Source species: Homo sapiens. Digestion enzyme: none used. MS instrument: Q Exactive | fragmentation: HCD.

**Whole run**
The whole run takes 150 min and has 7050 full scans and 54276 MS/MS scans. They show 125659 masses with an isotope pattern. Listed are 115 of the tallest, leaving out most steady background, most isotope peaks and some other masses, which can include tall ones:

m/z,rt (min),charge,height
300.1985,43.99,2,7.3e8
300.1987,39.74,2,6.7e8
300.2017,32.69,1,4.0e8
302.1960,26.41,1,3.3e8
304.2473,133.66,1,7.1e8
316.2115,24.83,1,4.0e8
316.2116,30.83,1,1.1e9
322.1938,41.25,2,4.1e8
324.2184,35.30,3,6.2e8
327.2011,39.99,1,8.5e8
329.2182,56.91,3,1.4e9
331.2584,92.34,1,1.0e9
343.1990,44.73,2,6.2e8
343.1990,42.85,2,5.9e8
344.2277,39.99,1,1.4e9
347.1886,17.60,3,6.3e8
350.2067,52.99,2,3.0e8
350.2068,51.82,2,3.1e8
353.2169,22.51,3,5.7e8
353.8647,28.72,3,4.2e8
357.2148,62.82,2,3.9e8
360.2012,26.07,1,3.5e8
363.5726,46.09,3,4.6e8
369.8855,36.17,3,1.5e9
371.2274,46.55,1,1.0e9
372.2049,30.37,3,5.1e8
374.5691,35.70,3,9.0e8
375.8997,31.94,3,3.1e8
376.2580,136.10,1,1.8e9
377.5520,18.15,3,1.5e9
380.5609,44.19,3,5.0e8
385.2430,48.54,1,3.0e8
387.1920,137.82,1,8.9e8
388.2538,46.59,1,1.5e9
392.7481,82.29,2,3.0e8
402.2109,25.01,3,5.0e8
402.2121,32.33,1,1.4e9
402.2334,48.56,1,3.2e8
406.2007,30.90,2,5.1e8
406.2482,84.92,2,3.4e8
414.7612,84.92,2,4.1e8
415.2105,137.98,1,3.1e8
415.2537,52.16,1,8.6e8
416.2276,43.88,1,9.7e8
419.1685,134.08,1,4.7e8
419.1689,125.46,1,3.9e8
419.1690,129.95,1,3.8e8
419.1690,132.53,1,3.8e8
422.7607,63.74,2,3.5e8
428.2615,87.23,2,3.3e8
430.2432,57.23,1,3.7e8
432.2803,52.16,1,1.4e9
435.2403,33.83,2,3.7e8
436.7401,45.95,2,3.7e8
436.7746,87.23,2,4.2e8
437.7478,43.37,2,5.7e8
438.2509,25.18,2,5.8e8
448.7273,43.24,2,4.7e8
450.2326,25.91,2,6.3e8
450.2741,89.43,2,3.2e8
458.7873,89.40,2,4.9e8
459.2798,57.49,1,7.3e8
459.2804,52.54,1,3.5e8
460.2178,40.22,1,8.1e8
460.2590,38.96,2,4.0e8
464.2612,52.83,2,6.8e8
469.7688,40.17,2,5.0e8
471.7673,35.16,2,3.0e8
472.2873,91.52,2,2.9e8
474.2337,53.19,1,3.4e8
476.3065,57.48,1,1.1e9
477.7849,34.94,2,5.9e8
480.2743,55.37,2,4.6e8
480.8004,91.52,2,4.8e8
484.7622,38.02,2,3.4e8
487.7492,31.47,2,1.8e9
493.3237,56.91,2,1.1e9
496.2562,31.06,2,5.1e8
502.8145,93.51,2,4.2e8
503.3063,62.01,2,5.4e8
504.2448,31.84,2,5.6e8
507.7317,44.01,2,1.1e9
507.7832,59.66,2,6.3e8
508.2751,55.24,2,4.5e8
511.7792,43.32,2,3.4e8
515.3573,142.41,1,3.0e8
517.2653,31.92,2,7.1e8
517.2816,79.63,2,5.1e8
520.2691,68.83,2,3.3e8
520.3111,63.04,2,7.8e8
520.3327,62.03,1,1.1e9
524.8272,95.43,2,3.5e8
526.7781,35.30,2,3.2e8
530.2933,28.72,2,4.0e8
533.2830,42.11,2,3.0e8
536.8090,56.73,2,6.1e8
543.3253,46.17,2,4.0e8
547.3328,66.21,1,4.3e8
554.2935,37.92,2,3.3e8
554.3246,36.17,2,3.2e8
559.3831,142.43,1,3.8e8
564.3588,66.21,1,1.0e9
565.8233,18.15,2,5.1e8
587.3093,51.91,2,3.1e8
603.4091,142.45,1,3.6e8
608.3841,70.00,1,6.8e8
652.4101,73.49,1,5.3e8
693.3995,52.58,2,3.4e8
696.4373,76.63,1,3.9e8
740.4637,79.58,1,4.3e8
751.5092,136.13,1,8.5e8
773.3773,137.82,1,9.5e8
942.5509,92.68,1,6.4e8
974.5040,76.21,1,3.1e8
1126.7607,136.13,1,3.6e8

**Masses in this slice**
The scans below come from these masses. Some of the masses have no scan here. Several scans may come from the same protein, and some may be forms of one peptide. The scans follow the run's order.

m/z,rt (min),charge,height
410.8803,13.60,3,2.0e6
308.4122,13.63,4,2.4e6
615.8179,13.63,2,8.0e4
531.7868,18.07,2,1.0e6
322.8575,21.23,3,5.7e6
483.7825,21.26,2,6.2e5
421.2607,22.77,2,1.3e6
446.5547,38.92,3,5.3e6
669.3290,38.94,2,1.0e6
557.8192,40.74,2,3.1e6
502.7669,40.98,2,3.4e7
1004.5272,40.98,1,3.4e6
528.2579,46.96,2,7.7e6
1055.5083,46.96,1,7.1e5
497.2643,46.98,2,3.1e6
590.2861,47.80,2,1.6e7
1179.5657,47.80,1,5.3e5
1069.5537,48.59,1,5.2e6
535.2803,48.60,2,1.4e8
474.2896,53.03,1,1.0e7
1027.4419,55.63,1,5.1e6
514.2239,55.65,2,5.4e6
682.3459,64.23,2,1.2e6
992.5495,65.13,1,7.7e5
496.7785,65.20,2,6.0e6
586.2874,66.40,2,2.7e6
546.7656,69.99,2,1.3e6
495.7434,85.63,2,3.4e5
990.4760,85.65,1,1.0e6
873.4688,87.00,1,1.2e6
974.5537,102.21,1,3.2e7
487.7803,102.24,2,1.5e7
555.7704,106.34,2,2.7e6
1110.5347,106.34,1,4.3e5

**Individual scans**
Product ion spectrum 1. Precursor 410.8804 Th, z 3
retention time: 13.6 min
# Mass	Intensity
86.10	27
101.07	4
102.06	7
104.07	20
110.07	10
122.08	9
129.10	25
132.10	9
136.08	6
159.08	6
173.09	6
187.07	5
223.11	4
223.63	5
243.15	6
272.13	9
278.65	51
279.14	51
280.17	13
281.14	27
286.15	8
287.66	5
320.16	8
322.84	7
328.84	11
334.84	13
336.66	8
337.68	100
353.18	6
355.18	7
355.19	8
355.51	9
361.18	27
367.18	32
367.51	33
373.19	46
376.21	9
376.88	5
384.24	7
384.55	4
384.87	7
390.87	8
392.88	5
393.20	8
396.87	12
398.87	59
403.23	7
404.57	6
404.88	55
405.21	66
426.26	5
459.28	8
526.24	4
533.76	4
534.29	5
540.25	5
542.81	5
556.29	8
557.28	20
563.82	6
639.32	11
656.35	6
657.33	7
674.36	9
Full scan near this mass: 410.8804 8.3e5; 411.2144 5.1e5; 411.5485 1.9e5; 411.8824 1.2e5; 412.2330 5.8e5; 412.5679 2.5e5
Best match: RERDDRRDL, probability 99%
Annotated peaks: 132.10 is y(1); 403.23 is y(3); 280.17 is y(4)^2; 674.36 is y(5); 337.68 is y(5)^2; 286.15 is b(2); 557.28 is b(4); 279.14 is b(4)^2; 336.66 is b(5)^2; 656.35 is y(5)-H2O; 657.33 is y(5)-NH3; 540.25 is b(4)-NH3; 404.88 is parent-H2O^3; 405.21 is parent-NH3^3; 86.10 is Imm-L/I; 102.06 is Imm-E

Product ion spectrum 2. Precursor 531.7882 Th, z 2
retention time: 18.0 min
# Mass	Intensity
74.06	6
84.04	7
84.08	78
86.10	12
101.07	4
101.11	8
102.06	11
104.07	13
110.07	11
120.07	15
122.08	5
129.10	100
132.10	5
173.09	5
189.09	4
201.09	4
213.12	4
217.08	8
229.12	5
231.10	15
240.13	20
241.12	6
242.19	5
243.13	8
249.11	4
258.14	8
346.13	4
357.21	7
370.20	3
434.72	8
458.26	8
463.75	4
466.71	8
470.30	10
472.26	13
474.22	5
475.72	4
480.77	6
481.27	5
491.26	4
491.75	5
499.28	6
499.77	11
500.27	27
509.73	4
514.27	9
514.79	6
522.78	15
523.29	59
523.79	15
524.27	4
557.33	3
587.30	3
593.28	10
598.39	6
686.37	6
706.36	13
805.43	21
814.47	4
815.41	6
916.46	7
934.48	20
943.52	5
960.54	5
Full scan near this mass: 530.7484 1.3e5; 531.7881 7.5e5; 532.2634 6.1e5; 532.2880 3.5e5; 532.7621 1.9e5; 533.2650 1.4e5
Best match: KEVLKSEET, probability 99%
Annotated peaks: 120.07 is y(1); 249.11 is y(2); 593.28 is y(5); 706.36 is y(6); 805.43 is y(7); 934.48 is y(8); 258.14 is b(2); 357.21 is b(3); 470.30 is b(4); 598.39 is b(5); 814.47 is b(7); 943.52 is b(8); 472.26 is b(8)^2; 102.06 is y(1)-H2O; 231.10 is y(2)-H2O; 916.46 is y(8)-H2O; 240.13 is b(2)-H2O; 241.12 is b(2)-NH3; 101.11 is a(1); 522.78 is parent-H2O^2; 346.13 is int SEE; 458.26 is int LKSE; 474.22 is int KSEE; 74.06 is Imm-T; 84.04 is Imm-E-H2O; 84.08 is Imm-K-NH3; 86.10 is Imm-L/I

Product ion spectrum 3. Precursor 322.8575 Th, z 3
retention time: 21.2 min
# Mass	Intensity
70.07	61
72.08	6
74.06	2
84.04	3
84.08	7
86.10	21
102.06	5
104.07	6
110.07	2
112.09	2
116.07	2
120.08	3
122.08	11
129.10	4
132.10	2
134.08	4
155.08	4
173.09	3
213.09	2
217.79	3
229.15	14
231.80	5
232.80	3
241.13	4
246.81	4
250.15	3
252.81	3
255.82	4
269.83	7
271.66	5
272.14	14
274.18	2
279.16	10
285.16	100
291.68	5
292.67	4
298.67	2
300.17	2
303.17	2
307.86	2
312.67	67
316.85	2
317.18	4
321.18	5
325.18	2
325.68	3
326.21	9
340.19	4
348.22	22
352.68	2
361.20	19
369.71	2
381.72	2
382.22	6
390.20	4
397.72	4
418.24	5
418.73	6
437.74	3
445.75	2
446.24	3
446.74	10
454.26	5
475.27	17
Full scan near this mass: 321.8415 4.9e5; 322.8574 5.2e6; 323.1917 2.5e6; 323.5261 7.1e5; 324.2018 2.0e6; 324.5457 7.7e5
Best match: RDRRGPPL, probability 95%
Annotated peaks: 132.10 is y(1); 229.15 is y(2); 326.21 is y(3); 348.22 is y(6)^2; 272.14 is b(2); 292.67 is b(4)^2; 321.18 is b(5)^2; 369.71 is b(6)^2; 418.24 is b(7)^2; 312.67 is b(5)-NH3^2; 361.20 is b(6)-NH3^2; 316.85 is parent-H2O^3; 317.18 is parent-NH3^3; 155.08 is int GP; 70.07 is Imm-P; 86.10 is Imm-L/I; 112.09 is Imm-R-NH3

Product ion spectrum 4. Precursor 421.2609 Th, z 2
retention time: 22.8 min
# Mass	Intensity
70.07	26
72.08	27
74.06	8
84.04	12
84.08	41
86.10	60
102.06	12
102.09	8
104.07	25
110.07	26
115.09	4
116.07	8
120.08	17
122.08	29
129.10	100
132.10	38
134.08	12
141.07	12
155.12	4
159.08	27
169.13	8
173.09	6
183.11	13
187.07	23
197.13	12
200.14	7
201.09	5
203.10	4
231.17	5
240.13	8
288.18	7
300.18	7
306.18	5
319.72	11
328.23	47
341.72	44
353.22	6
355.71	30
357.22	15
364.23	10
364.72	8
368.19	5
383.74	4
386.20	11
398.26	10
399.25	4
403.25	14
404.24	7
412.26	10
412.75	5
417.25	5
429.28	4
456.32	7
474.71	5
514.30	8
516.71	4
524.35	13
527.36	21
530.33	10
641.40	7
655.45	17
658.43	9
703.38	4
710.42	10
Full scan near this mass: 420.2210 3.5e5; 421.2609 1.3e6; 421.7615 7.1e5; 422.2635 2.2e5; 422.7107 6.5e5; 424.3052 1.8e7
Best match: GEKAKPVL, probability 99%
Annotated peaks: 132.10 is y(1); 231.17 is y(2); 328.23 is y(3); 456.32 is y(4); 527.36 is y(5); 655.45 is y(6); 187.07 is b(2); 386.20 is b(4); 514.30 is b(5); 306.18 is b(6)^2; 710.42 is b(7); 355.71 is b(7)^2; 319.72 is y(6)-NH3^2; 383.74 is y(7)-H2O^2; 368.19 is b(4)-H2O; 159.08 is a(2); 412.26 is parent-H2O^2; 412.75 is parent-NH3^2; 169.13 is int PV-CO; 197.13 is int PV; 200.14 is int KA; 70.07 is Imm-P; 72.08 is Imm-V; 84.04 is Imm-E-H2O; 84.08 is Imm-K-NH3; 86.10 is Imm-L/I; 102.06 is Imm-E

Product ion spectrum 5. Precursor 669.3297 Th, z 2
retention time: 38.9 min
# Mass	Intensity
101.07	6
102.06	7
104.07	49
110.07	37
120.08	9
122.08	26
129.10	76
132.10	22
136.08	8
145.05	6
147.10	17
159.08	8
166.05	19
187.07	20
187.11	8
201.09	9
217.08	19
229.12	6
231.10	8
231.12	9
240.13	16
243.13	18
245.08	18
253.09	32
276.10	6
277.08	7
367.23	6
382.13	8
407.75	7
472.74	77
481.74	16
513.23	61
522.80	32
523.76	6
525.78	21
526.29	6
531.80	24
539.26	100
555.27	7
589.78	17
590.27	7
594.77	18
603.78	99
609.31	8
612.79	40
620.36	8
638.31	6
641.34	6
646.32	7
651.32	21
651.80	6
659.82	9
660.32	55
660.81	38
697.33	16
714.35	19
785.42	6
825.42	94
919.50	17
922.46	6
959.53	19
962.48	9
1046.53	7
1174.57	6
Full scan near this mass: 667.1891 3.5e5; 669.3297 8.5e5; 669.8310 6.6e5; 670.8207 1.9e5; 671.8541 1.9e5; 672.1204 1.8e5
Best match: REFTYKHDEL, probability 85%
Annotated peaks: 132.10 is y(1); 513.23 is y(4); 697.33 is b(5); 825.42 is b(6); 962.48 is b(7); 481.74 is b(7)^2; 539.26 is b(8)^2; 603.78 is b(9)^2; 243.13 is y(2)-H2O; 472.74 is b(7)-H2O^2; 594.77 is b(9)-H2O^2; 660.32 is parent-H2O^2; 660.81 is parent-NH3^2; 217.08 is int DE-CO; 245.08 is int DE; 253.09 is int HD; 382.13 is int HDE; 102.06 is Imm-E; 110.07 is Imm-H; 120.08 is Imm-F; 136.08 is Imm-Y

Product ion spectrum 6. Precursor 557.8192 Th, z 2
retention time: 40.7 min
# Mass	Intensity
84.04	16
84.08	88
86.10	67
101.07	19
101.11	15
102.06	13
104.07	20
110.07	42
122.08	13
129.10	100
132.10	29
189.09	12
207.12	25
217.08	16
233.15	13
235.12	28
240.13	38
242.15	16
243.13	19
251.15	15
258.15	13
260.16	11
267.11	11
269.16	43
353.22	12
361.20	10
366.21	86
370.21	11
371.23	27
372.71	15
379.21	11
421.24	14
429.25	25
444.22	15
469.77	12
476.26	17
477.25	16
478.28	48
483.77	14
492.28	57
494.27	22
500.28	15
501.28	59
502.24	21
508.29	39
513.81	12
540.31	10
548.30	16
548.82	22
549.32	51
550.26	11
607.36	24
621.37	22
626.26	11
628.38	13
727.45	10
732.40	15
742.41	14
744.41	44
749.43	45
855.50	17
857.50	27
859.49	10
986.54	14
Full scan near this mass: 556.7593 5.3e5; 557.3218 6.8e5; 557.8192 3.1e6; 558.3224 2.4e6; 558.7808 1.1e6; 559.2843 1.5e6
Best match: KEIHIQPHL, probability 90%
Annotated peaks: 132.10 is y(1); 269.16 is y(2); 366.21 is y(3); 494.27 is y(4); 607.36 is y(5); 744.41 is y(6); 372.71 is y(6)^2; 857.50 is y(7); 429.25 is y(7)^2; 986.54 is y(8); 258.15 is b(2); 371.23 is b(3); 508.29 is b(4); 621.37 is b(5); 749.43 is b(6); 492.28 is b(8)^2; 251.15 is y(2)-H2O; 476.26 is y(4)-H2O; 477.25 is y(4)-NH3; 240.13 is b(2)-H2O; 353.22 is b(3)-H2O; 732.40 is b(6)-NH3; 101.11 is a(1); 548.82 is parent-H2O^2; 549.32 is parent-NH3^2; 207.12 is int PH-CO; 235.12 is int PH; 242.15 is int IQ; 243.13 is int EI; 379.21 is int HIQ; 84.04 is Imm-E-H2O; 84.08 is Imm-K-NH3; 86.10 is Imm-L/I; 101.07 is Imm-Q; 102.06 is Imm-E; 110.07 is Imm-H

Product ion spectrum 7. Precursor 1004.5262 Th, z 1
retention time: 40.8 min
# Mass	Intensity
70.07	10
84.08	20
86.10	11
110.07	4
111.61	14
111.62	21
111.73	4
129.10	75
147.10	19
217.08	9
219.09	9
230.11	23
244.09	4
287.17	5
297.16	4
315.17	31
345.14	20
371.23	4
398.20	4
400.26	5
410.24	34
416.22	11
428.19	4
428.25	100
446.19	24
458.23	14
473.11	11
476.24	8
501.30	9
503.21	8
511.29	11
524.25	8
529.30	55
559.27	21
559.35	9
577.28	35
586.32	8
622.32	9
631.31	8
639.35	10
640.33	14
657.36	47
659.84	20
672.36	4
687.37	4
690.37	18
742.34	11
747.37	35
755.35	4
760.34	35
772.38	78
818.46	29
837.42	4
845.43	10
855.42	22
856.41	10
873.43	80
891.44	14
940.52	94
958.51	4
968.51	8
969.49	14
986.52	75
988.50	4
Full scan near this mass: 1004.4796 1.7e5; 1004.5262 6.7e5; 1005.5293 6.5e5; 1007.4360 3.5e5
Best match: GEKITQDTL, probability 99%
Annotated peaks: 476.24 is y(4); 577.28 is y(5); 690.37 is y(6); 818.46 is y(7); 315.17 is b(3); 428.25 is b(4); 529.30 is b(5); 657.36 is b(6); 772.38 is b(7); 873.43 is b(8); 458.23 is y(4)-H2O; 559.27 is y(5)-H2O; 672.36 is y(6)-H2O; 410.24 is b(4)-H2O; 511.29 is b(5)-H2O; 639.35 is b(6)-H2O; 640.33 is b(6)-NH3; 855.42 is b(8)-H2O; 856.41 is b(8)-NH3; 287.17 is a(3); 400.26 is a(4); 501.30 is a(5); 845.43 is a(8); 986.52 is parent-H2O; 217.08 is int DT; 230.11 is int TQ; 244.09 is int QD; 345.14 is int TQD; 371.23 is int EKI; 446.19 is int TQDT; 84.08 is Imm-K-NH3; 86.10 is Imm-L/I

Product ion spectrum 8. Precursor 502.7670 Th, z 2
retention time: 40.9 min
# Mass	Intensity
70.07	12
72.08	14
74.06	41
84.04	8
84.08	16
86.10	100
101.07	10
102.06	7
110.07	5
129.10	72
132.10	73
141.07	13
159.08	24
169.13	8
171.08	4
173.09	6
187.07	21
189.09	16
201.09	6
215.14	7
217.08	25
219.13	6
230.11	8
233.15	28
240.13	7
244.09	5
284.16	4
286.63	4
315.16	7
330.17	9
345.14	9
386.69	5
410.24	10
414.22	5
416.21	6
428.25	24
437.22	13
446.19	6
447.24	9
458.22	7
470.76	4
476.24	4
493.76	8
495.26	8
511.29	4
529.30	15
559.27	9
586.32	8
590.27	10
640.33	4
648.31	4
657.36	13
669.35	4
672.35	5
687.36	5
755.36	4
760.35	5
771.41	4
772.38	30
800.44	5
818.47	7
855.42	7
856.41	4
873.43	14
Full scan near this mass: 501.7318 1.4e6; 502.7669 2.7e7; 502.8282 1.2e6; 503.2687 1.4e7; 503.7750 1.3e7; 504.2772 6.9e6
Same neutral mass as scan 7, at another charge and at about the same time. Recurring here: that scan's b(3), b(4), b(5), b(6), b(7), b(8), y(4) and y(7).
Best match: GEKITQDTL, probability 99%
Annotated peaks: 132.10 is y(1); 233.15 is y(2); 476.24 is y(4); 818.47 is y(7); 187.07 is b(2); 315.16 is b(3); 428.25 is b(4); 529.30 is b(5); 657.36 is b(6); 772.38 is b(7); 386.69 is b(7)^2; 873.43 is b(8); 437.22 is b(8)^2; 215.14 is y(2)-H2O; 330.17 is y(3)-H2O; 458.22 is y(4)-H2O; 559.27 is y(5)-H2O; 800.44 is y(7)-H2O; 410.24 is b(4)-H2O; 511.29 is b(5)-H2O; 640.33 is b(6)-NH3; 755.36 is b(7)-NH3; 855.42 is b(8)-H2O; 856.41 is b(8)-NH3; 159.08 is a(2); 493.76 is parent-H2O^2; 189.09 is int DT-CO; 217.08 is int DT; 230.11 is int TQ; 244.09 is int QD; 345.14 is int TQD; 446.19 is int TQDT; 74.06 is Imm-T; 84.04 is Imm-E-H2O; 84.08 is Imm-K-NH3; 86.10 is Imm-L/I; 101.07 is Imm-Q; 102.06 is Imm-E

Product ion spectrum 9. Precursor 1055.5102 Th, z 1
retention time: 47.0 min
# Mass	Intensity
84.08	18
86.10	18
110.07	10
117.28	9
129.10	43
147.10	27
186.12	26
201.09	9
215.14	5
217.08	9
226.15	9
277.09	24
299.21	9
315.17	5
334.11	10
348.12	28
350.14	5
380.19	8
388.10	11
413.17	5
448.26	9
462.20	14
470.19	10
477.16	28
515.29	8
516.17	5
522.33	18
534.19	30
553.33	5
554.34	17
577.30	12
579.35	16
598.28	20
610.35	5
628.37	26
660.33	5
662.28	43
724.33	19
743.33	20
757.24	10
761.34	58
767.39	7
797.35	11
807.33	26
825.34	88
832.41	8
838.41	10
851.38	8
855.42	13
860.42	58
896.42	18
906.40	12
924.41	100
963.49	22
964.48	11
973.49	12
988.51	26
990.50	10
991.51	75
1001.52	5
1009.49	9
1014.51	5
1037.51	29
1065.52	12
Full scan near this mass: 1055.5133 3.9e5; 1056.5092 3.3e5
Best match: AEM(ox)EGKYVI, probability 99%
Annotated peaks: 522.33 is y(4); 579.35 is y(5); 855.42 is y(7); 201.09 is b(2); 348.12 is b(3); 477.16 is b(4); 534.19 is b(5); 662.28 is b(6); 825.34 is b(7); 924.41 is b(8); 413.17 is b(4)-CH4SO; 470.19 is b(5)-CH4SO; 516.17 is b(5)-H2O; 598.28 is b(6)-CH4SO; 761.34 is b(7)-CH4SO; 807.33 is b(7)-H2O; 860.42 is b(8)-CH4SO; 906.40 is b(8)-H2O; 797.35 is a(7); 896.42 is a(8); 991.51 is parent-CH4SO; 315.17 is int EGK; 334.11 is int M(ox)EG; 448.26 is int GKYV; 462.20 is int M(ox)EGK; 84.08 is Imm-K-NH3; 86.10 is Imm-L/I

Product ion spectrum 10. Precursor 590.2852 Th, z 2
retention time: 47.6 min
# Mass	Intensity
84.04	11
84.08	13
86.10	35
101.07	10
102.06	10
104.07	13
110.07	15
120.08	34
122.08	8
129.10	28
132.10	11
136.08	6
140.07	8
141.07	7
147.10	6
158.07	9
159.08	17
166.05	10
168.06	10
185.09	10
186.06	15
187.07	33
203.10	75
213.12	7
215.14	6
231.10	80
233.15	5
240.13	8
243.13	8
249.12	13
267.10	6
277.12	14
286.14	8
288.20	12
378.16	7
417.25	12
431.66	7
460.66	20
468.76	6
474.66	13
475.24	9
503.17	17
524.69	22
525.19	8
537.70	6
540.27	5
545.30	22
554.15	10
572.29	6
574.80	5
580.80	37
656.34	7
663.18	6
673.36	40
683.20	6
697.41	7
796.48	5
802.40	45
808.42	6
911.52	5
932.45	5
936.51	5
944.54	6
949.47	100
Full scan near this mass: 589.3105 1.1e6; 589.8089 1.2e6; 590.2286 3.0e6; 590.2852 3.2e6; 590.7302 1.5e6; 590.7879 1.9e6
Best match: TEFEQQERL, probability 99%
Annotated peaks: 132.10 is y(1); 288.20 is y(2); 417.25 is y(3); 545.30 is y(4); 673.36 is y(5); 802.40 is y(6); 949.47 is y(7); 475.24 is y(7)^2; 231.10 is b(2); 378.16 is b(3); 656.34 is y(5)-NH3; 932.45 is y(7)-NH3; 203.10 is a(2); 249.12 is int EF-CO; 277.12 is int EF; 84.04 is Imm-E-H2O; 86.10 is Imm-L/I; 101.07 is Imm-Q; 102.06 is Imm-E; 120.08 is Imm-F

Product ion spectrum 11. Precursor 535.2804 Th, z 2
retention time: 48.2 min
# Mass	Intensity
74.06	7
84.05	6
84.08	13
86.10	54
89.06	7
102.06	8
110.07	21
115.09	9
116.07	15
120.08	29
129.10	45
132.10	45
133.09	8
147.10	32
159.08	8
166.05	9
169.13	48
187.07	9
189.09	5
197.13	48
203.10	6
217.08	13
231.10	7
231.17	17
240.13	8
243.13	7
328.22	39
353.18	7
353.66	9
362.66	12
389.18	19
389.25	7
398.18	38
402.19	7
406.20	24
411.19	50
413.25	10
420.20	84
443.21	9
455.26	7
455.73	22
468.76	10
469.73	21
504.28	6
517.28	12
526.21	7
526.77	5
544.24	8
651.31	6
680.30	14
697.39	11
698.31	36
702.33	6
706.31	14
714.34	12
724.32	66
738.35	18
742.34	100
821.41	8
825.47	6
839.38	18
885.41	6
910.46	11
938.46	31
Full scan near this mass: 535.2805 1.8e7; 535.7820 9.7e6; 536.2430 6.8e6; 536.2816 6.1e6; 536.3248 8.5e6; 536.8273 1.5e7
Best match: DEKEISHVL, probability 95%
Annotated peaks: 132.10 is y(1); 231.17 is y(2); 455.26 is y(4); 697.39 is y(6); 825.47 is y(7); 413.25 is y(7)^2; 702.33 is b(6); 839.38 is b(7); 420.20 is b(7)^2; 938.46 is b(8); 469.73 is b(8)^2; 468.76 is y(8)-H2O^2; 411.19 is b(7)-H2O^2; 217.08 is a(2); 910.46 is a(8); 526.77 is parent-NH3^2; 84.05 is Imm-E-H2O; 84.08 is Imm-K-NH3; 86.10 is Imm-L/I; 102.06 is Imm-E; 110.07 is Imm-H
Further peaks fit a co-eluting peptide: GEFSM(ox)DLRT, charge 2, m/z 536.24; its peaks: 187.07 is b(2); 389.25 is y(3); 504.28 is y(4); 651.31 is y(5); 738.35 is y(6); 885.41 is y(7)

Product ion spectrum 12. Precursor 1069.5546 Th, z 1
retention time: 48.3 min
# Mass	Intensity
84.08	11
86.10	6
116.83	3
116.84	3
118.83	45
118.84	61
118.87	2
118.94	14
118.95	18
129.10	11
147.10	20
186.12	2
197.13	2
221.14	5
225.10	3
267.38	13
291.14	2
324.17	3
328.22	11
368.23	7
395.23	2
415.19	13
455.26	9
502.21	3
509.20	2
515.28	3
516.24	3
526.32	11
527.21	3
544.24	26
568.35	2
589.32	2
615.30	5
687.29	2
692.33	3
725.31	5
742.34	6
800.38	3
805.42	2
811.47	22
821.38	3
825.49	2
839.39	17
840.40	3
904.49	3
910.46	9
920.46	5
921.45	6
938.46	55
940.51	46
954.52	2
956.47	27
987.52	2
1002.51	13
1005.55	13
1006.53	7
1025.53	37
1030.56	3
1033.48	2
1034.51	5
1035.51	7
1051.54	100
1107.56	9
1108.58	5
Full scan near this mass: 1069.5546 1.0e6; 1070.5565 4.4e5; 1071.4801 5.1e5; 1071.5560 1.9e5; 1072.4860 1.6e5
The same neutral mass as scan 11, in a different charge state and at about the same time. The peaks in common include scan 11's b(7), b(8), y(4) and y(7).
Best match: DEKEISHVL, probability 98%
Annotated peaks: 368.23 is y(3); 455.26 is y(4); 568.35 is y(5); 825.49 is y(7); 954.52 is y(8); 502.21 is b(4); 615.30 is b(5); 839.39 is b(7); 938.46 is b(8); 821.38 is b(7)-H2O; 920.46 is b(8)-H2O; 921.45 is b(8)-NH3; 910.46 is a(8); 1051.54 is parent-H2O; 324.17 is int SHV; 84.08 is Imm-K-NH3; 86.10 is Imm-L/I
Further peaks fit a co-eluting peptide: EEREPTPVL, charge 1, m/z 1069.55; its peaks: 328.22 is y(3); 415.19 is b(3); 526.32 is y(5); 544.24 is b(4); 742.34 is b(6); 811.47 is y(7); 940.51 is y(8)

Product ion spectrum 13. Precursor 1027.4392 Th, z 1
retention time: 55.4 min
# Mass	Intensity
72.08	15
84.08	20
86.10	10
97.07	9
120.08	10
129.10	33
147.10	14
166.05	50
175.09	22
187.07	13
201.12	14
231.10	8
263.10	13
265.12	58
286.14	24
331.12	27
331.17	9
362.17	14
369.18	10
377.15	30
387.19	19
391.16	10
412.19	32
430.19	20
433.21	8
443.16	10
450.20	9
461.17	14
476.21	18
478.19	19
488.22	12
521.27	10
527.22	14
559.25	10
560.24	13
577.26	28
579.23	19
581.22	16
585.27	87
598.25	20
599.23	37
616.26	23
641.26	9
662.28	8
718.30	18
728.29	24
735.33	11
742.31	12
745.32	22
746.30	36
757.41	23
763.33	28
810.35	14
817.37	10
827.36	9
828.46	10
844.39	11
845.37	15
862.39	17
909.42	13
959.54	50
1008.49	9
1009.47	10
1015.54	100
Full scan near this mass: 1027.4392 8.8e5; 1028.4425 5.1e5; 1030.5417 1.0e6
Best match: GEVTNDFVM(ox), probability 99%
Annotated peaks: 166.05 is y(1); 265.12 is y(2); 412.19 is y(3); 527.22 is y(4); 641.26 is y(5); 742.31 is y(6); 187.07 is b(2); 286.14 is b(3); 387.19 is b(4); 616.26 is b(6); 763.33 is b(7); 862.39 is b(8); 201.12 is y(2)-CH4SO; 577.26 is y(5)-CH4SO; 369.18 is b(4)-H2O; 598.25 is b(6)-H2O; 599.23 is b(6)-NH3; 745.32 is b(7)-H2O; 746.30 is b(7)-NH3; 844.39 is b(8)-H2O; 845.37 is b(8)-NH3; 735.33 is a(7); 331.12 is int TND; 362.17 is int DFV; 377.15 is int NDF; 430.19 is int VTND; 476.21 is int NDFV; 478.19 is int TNDF; 72.08 is Imm-V; 120.08 is Imm-F

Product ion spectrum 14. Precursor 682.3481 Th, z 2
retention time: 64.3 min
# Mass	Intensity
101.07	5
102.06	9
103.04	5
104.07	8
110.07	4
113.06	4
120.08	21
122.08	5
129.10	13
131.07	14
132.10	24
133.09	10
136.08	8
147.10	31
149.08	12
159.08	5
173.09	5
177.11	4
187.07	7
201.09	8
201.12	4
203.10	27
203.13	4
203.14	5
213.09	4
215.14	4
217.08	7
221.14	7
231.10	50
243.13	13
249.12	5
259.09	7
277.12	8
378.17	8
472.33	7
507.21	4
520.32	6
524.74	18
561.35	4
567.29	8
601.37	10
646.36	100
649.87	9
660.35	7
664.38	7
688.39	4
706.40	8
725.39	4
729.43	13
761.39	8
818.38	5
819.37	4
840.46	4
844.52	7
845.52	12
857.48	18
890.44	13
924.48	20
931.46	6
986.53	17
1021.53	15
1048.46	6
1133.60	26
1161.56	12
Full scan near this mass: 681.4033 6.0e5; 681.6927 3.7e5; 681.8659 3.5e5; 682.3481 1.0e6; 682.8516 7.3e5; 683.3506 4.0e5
Against scan 10, this peptide measures about 184.13 Da heavier. Recurring here: scan 10's b(2) and b(3). Moved by the same mass: that scan's y(2) to 472.33 (y(4) here), y(3) to 601.37 (y(5) here), y(4) to 729.43 (y(6) here), y(5) to 857.48 (y(7) here), y(6) to 986.53 (y(8) here).
Best match: TEFEQQERLLA, probability 99%
Annotated peaks: 203.14 is y(2); 472.33 is y(4); 601.37 is y(5); 729.43 is y(6); 857.48 is y(7); 986.53 is y(8); 1133.60 is y(9); 231.10 is b(2); 378.17 is b(3); 507.21 is b(4); 1048.46 is b(8); 524.74 is b(8)^2; 1161.56 is b(9); 840.46 is y(7)-NH3; 213.09 is b(2)-H2O; 203.10 is a(2); 101.07 is Imm-Q; 102.06 is Imm-E; 120.08 is Imm-F

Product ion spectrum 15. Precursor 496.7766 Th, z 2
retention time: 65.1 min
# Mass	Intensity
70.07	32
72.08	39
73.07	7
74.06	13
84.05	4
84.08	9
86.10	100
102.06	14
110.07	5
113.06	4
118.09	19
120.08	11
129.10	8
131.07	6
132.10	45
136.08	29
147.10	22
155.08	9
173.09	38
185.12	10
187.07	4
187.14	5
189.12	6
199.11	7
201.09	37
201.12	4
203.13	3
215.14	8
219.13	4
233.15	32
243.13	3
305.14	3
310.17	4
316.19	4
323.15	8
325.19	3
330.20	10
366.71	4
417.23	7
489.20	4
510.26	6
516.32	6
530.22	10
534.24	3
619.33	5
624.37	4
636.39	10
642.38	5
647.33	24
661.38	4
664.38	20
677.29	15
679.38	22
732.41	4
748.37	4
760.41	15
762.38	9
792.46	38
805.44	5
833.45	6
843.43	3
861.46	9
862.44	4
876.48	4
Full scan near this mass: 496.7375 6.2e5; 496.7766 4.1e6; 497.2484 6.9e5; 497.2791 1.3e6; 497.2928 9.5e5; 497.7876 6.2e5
Best match: AELYREVL, probability 95%
Annotated peaks: 132.10 is y(1); 516.32 is y(4); 679.38 is y(5); 792.46 is y(6); 201.09 is b(2); 762.38 is b(6); 843.43 is b(7)-H2O; 173.09 is a(2); 215.14 is int EL-CO; 243.13 is int EL; 72.08 is Imm-V; 84.05 is Imm-E-H2O; 86.10 is Imm-L/I; 102.06 is Imm-E; 136.08 is Imm-Y

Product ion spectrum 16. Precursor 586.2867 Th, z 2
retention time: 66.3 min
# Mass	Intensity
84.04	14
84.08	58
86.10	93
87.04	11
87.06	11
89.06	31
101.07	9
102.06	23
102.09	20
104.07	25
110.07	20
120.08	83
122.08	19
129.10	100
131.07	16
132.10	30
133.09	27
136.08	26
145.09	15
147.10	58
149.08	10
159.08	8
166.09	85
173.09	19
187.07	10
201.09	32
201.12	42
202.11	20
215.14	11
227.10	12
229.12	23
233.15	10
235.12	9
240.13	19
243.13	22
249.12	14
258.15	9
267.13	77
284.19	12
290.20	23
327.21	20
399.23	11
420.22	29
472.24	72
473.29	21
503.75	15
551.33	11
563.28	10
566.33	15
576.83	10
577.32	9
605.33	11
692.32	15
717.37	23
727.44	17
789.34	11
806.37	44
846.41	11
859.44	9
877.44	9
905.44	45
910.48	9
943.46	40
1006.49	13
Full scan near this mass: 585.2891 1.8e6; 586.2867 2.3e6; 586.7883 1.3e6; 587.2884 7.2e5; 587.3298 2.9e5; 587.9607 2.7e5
Best match: KEFSAENVTF, probability 99%
Annotated peaks: 166.09 is y(1); 267.13 is y(2); 258.15 is b(2); 563.28 is b(5); 692.32 is b(6); 806.37 is b(7); 905.44 is b(8); 1006.49 is b(9); 503.75 is b(9)^2; 249.12 is y(2)-H2O; 240.13 is b(2)-H2O; 789.34 is b(7)-NH3; 877.44 is a(8); 84.04 is Imm-E-H2O; 84.08 is Imm-K-NH3; 87.06 is Imm-N; 102.06 is Imm-E; 120.08 is Imm-F

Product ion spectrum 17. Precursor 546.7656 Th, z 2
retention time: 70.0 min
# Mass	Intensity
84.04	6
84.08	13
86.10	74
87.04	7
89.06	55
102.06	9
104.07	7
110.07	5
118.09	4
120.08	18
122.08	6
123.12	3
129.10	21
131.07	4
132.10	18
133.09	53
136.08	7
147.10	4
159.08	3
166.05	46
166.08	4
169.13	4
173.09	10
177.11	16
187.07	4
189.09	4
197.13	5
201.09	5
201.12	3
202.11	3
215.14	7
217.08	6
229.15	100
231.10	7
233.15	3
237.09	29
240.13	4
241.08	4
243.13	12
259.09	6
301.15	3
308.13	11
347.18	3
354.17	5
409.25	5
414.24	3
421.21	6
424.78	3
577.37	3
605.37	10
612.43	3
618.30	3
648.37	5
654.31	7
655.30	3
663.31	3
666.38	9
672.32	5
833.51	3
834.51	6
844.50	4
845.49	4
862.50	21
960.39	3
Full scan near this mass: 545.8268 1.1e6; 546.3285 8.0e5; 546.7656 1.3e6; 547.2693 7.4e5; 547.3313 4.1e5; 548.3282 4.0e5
Best match: EELSNVLAAM(ox), probability 99%
Annotated peaks: 166.05 is y(1); 237.09 is y(2); 308.13 is y(3); 421.21 is y(4); 259.09 is b(2); 672.32 is b(6); 173.09 is y(2)-CH4SO; 241.08 is b(2)-H2O; 354.17 is b(3)-H2O; 654.31 is b(6)-H2O; 102.06 is a(1); 231.10 is a(2); 301.15 is int SNV; 414.24 is int LSNV; 84.04 is Imm-E-H2O; 86.10 is Imm-L/I

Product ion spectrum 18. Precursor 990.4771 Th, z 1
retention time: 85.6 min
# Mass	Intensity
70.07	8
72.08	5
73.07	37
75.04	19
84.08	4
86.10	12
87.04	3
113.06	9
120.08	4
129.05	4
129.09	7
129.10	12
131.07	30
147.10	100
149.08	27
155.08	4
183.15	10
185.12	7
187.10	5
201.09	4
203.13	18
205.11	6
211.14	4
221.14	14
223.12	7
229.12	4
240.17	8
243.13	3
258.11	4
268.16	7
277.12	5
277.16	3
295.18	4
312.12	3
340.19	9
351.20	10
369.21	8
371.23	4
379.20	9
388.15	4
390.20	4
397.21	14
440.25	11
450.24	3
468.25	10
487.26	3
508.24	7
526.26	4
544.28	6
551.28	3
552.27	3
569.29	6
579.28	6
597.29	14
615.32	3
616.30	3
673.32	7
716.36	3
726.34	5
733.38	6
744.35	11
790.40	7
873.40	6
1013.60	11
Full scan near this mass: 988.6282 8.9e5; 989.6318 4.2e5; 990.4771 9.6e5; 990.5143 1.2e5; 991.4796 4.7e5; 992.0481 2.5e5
Best match: AEGPIEFEV, probability 99%
Annotated peaks: 733.38 is y(6); 790.40 is y(7); 201.09 is b(2); 258.11 is b(3); 468.25 is b(5); 597.29 is b(6); 744.35 is b(7); 873.40 is b(8); 229.12 is y(2)-H2O; 450.24 is b(5)-H2O; 579.28 is b(6)-H2O; 726.34 is b(7)-H2O; 440.25 is a(5); 569.29 is a(6); 716.36 is a(7); 70.07 is Imm-P; 72.08 is Imm-V; 86.10 is Imm-L/I; 120.08 is Imm-F

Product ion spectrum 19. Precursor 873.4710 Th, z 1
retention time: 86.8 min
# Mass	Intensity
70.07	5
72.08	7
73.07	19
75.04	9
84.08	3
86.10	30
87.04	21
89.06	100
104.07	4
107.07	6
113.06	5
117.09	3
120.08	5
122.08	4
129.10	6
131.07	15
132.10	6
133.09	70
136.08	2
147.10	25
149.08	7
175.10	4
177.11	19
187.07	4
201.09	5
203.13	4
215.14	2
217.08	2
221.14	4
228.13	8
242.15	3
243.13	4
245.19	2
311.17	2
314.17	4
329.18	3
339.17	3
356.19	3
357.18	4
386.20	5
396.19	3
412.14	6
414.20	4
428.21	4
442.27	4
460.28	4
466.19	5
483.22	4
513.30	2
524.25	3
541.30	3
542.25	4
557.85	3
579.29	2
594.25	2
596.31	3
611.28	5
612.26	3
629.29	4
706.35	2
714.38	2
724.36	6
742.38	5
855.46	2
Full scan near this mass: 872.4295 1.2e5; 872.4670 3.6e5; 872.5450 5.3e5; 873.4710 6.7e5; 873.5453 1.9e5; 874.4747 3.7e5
Best match: DALNQSII, probability 35%; or EGLNQSLI, probability 30%; or GEGGLQSLL, probability 20%
Annotated peaks, taking the likeliest candidate: 132.10 is y(1); 245.19 is y(2); 460.28 is y(4); 187.07 is b(2); 414.20 is b(4); 629.29 is b(6); 742.38 is b(7); 442.27 is y(4)-H2O; 396.19 is b(4)-H2O; 611.28 is b(6)-H2O; 612.26 is b(6)-NH3; 724.36 is b(7)-H2O; 386.20 is a(4); 714.38 is a(7); 855.46 is parent-H2O; 86.10 is Imm-L/I

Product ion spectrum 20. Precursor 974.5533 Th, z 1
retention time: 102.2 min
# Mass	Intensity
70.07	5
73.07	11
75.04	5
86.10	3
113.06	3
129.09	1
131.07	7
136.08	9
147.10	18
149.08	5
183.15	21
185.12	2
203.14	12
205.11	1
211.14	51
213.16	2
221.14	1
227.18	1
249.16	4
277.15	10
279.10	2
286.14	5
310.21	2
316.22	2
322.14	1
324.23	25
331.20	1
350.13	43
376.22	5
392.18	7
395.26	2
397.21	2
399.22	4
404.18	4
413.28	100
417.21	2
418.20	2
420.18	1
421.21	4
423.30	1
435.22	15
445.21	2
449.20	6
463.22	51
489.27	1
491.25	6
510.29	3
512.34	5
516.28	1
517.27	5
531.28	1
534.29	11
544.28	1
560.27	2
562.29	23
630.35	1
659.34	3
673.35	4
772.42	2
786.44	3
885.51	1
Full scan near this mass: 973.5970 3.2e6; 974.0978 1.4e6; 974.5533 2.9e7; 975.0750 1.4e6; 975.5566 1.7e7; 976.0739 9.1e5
Best match: ADYLVPILA, probability 99%
Annotated peaks: 203.14 is y(2); 316.22 is y(3); 413.28 is y(4); 512.34 is y(5); 350.13 is b(3); 463.22 is b(4); 562.29 is b(5); 659.34 is b(6); 772.42 is b(7); 885.51 is b(8); 395.26 is y(4)-H2O; 445.21 is b(4)-H2O; 544.28 is b(5)-H2O; 322.14 is a(3); 435.22 is a(4); 534.29 is a(5); 183.15 is int PI-CO; 211.14 is int PI; 213.16 is int LV; 227.18 is int IL; 249.16 is int YL-CO; 277.15 is int YL; 279.10 is int DY; 310.21 is int LVP; 324.23 is int PIL; 376.22 is int YLV; 392.18 is int DYL; 423.30 is int LVPI; 491.25 is int DYLV; 70.07 is Imm-P; 86.10 is Imm-L/I; 136.08 is Imm-Y

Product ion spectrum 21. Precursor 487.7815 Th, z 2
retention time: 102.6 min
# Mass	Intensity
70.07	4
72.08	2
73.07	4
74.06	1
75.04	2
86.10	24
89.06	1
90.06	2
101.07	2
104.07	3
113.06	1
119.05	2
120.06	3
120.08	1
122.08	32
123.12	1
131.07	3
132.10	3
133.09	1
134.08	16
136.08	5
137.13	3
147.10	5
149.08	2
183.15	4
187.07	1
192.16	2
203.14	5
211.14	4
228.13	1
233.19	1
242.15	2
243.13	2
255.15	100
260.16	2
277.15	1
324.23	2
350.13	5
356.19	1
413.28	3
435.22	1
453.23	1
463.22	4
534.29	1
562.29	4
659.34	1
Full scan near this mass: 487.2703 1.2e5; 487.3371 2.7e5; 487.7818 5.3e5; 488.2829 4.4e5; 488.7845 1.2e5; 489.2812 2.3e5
The same neutral mass as scan 20, at another charge and at about the same time. Recurring here: that scan's b(3), b(4), b(5), b(6), y(2) and y(4).
Best match: ADYLVPILA, probability 98%
Annotated peaks: 90.06 is y(1); 203.14 is y(2); 413.28 is y(4); 187.07 is b(2); 350.13 is b(3); 463.22 is b(4); 562.29 is b(5); 659.34 is b(6); 435.22 is a(4); 534.29 is a(5); 324.23 is int PIL; 70.07 is Imm-P; 72.08 is Imm-V; 86.10 is Imm-L/I; 136.08 is Imm-Y

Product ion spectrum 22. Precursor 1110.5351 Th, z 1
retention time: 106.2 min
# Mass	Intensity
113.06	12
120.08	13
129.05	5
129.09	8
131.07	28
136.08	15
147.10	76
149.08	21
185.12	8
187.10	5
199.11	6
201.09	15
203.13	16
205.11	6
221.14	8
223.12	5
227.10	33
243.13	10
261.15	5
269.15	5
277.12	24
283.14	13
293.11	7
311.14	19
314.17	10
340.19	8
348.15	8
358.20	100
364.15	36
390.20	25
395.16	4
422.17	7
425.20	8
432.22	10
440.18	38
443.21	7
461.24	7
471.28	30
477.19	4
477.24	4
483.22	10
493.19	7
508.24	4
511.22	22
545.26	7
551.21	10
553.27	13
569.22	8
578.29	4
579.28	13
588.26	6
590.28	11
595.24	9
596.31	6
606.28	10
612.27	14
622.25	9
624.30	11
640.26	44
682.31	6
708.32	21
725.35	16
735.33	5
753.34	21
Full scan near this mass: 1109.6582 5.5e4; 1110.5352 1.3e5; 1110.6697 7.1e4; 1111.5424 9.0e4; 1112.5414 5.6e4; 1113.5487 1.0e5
Best match: AEYFELPEL, probability 99%
Annotated peaks: 261.15 is y(2); 358.20 is y(3); 471.28 is y(4); 201.09 is b(2); 364.15 is b(3); 511.22 is b(4); 640.26 is b(5); 753.34 is b(6); 243.13 is y(2)-H2O; 340.19 is y(3)-H2O; 622.25 is b(5)-H2O; 735.33 is b(6)-H2O; 483.22 is a(4); 612.27 is a(5); 725.35 is a(6); 390.20 is int FEL; 422.17 is int EYF-H2O; 440.18 is int EYF; 553.27 is int YFEL; 569.22 is int EYFE; 120.08 is Imm-F; 136.08 is Imm-Y

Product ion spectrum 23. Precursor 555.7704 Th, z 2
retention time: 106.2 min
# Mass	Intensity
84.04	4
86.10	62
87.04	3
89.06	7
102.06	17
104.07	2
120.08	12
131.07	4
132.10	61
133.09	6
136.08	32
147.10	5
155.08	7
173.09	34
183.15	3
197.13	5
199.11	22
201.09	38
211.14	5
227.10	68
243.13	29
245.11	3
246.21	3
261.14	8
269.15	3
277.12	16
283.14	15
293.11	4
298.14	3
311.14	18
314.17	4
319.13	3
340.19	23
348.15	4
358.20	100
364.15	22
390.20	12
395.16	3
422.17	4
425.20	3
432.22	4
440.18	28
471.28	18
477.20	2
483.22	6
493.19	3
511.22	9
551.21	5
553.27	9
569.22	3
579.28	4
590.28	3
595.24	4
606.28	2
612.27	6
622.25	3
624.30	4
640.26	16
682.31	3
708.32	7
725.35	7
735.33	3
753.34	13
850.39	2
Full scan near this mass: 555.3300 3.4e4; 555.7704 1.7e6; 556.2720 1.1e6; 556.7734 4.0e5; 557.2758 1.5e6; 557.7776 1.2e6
The same neutral mass as scan 22, in a different charge state and at about the same time. Shared peaks include scan 22's b(2), b(3), b(4), b(5), b(6), y(2), y(3) and y(4).
Best match: AEYFELPEL, probability 99%
Annotated peaks: 132.10 is y(1); 261.14 is y(2); 358.20 is y(3); 471.28 is y(4); 201.09 is b(2); 364.15 is b(3); 511.22 is b(4); 640.26 is b(5); 753.34 is b(6); 850.39 is b(7); 243.13 is y(2)-H2O; 340.19 is y(3)-H2O; 622.25 is b(5)-H2O; 735.33 is b(6)-H2O; 173.09 is a(2); 483.22 is a(4); 612.27 is a(5); 725.35 is a(6); 183.15 is int LP-CO; 199.11 is int PE-CO; 211.14 is int LP; 227.10 is int PE; 277.12 is int FE; 283.14 is int YF-CO; 293.11 is int EY; 311.14 is int YF; 390.20 is int FEL; 422.17 is int EYF-H2O; 440.18 is int EYF; 553.27 is int YFEL; 569.22 is int EYFE; 84.04 is Imm-E-H2O; 86.10 is Imm-L/I; 102.06 is Imm-E; 120.08 is Imm-F; 136.08 is Imm-Y

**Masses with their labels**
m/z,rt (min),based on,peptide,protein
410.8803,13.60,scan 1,RERDDRRDL,EIF3A
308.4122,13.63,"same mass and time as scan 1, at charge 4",RERDDRRDL,EIF3A
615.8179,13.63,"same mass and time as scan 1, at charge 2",RERDDRRDL,EIF3A
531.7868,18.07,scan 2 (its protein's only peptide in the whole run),KEVLKSEET,UBE2K (rests on one peptide)
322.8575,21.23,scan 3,RDRRGPPL,EIF3A
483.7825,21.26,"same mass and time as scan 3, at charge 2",RDRRGPPL,EIF3A
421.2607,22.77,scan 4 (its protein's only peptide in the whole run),GEKAKPVL,"APOA1 of Bos taurus, a contaminant (rests on one peptide)"
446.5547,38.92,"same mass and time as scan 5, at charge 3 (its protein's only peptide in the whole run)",REFTYKHDEL,FKBP14 (rests on one peptide)
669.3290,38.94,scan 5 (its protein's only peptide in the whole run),REFTYKHDEL,FKBP14 (rests on one peptide)
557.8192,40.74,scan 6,KEIHIQPHL,BIRC6
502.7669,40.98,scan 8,GEKITQDTL,UTP15
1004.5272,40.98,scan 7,GEKITQDTL,UTP15
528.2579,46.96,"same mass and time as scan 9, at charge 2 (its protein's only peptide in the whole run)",AEM(ox)EGKYVI,C19orf47 (rests on one peptide)
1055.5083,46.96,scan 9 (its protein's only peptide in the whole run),AEM(ox)EGKYVI,C19orf47 (rests on one peptide)
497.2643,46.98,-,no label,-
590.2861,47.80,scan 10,TEFEQQERL,SPDL1
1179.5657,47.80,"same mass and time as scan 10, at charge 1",TEFEQQERL,SPDL1
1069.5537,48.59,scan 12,DEKEISHVL,UTP15
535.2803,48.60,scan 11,DEKEISHVL,UTP15
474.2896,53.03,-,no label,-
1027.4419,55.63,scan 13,GEVTNDFVM(ox),RPL3
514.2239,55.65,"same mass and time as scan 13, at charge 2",GEVTNDFVM(ox),RPL3
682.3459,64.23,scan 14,TEFEQQERLLA,SPDL1
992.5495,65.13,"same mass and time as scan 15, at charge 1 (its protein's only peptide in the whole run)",AELYREVL,SHPRH (rests on one peptide)
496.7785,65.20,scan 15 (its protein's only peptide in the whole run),AELYREVL,SHPRH (rests on one peptide)
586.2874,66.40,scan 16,KEFSAENVTF,RGS14
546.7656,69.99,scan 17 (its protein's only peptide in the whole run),EELSNVLAAM(ox),RPL36 (rests on one peptide)
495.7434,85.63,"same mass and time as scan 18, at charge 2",AEGPIEFEV,MAGEE1
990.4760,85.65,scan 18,AEGPIEFEV,MAGEE1
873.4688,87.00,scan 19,DALNQSII (only a guess),-
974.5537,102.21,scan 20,ADYLVPILA,ARL6IP1
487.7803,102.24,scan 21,ADYLVPILA,ARL6IP1
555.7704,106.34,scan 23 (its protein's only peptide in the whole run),AEYFELPEL,KCTD12 (rests on one peptide)
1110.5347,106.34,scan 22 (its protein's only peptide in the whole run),AEYFELPEL,KCTD12 (rests on one peptide)

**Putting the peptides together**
- Scans 1 and 3: 2 peptides of Eukaryotic translation initiation factor 3 subunit A (EIF3A, Q14152). These scans cover residues 1275-1283 and 1293-1300 of its 1382 residues.
- Scans 7, 8, 11 and 12: 2 peptides of U3 small nucleolar RNA-associated protein 15 homolog (UTP15, Q8TED0). These scans cover residues 16-24 and 414-422 of its 518 residues.
- Scans 10 and 14: 2 peptides of Protein Spindly (SPDL1, Q96EA4). These scans cover residues 311-321 of its 605 residues.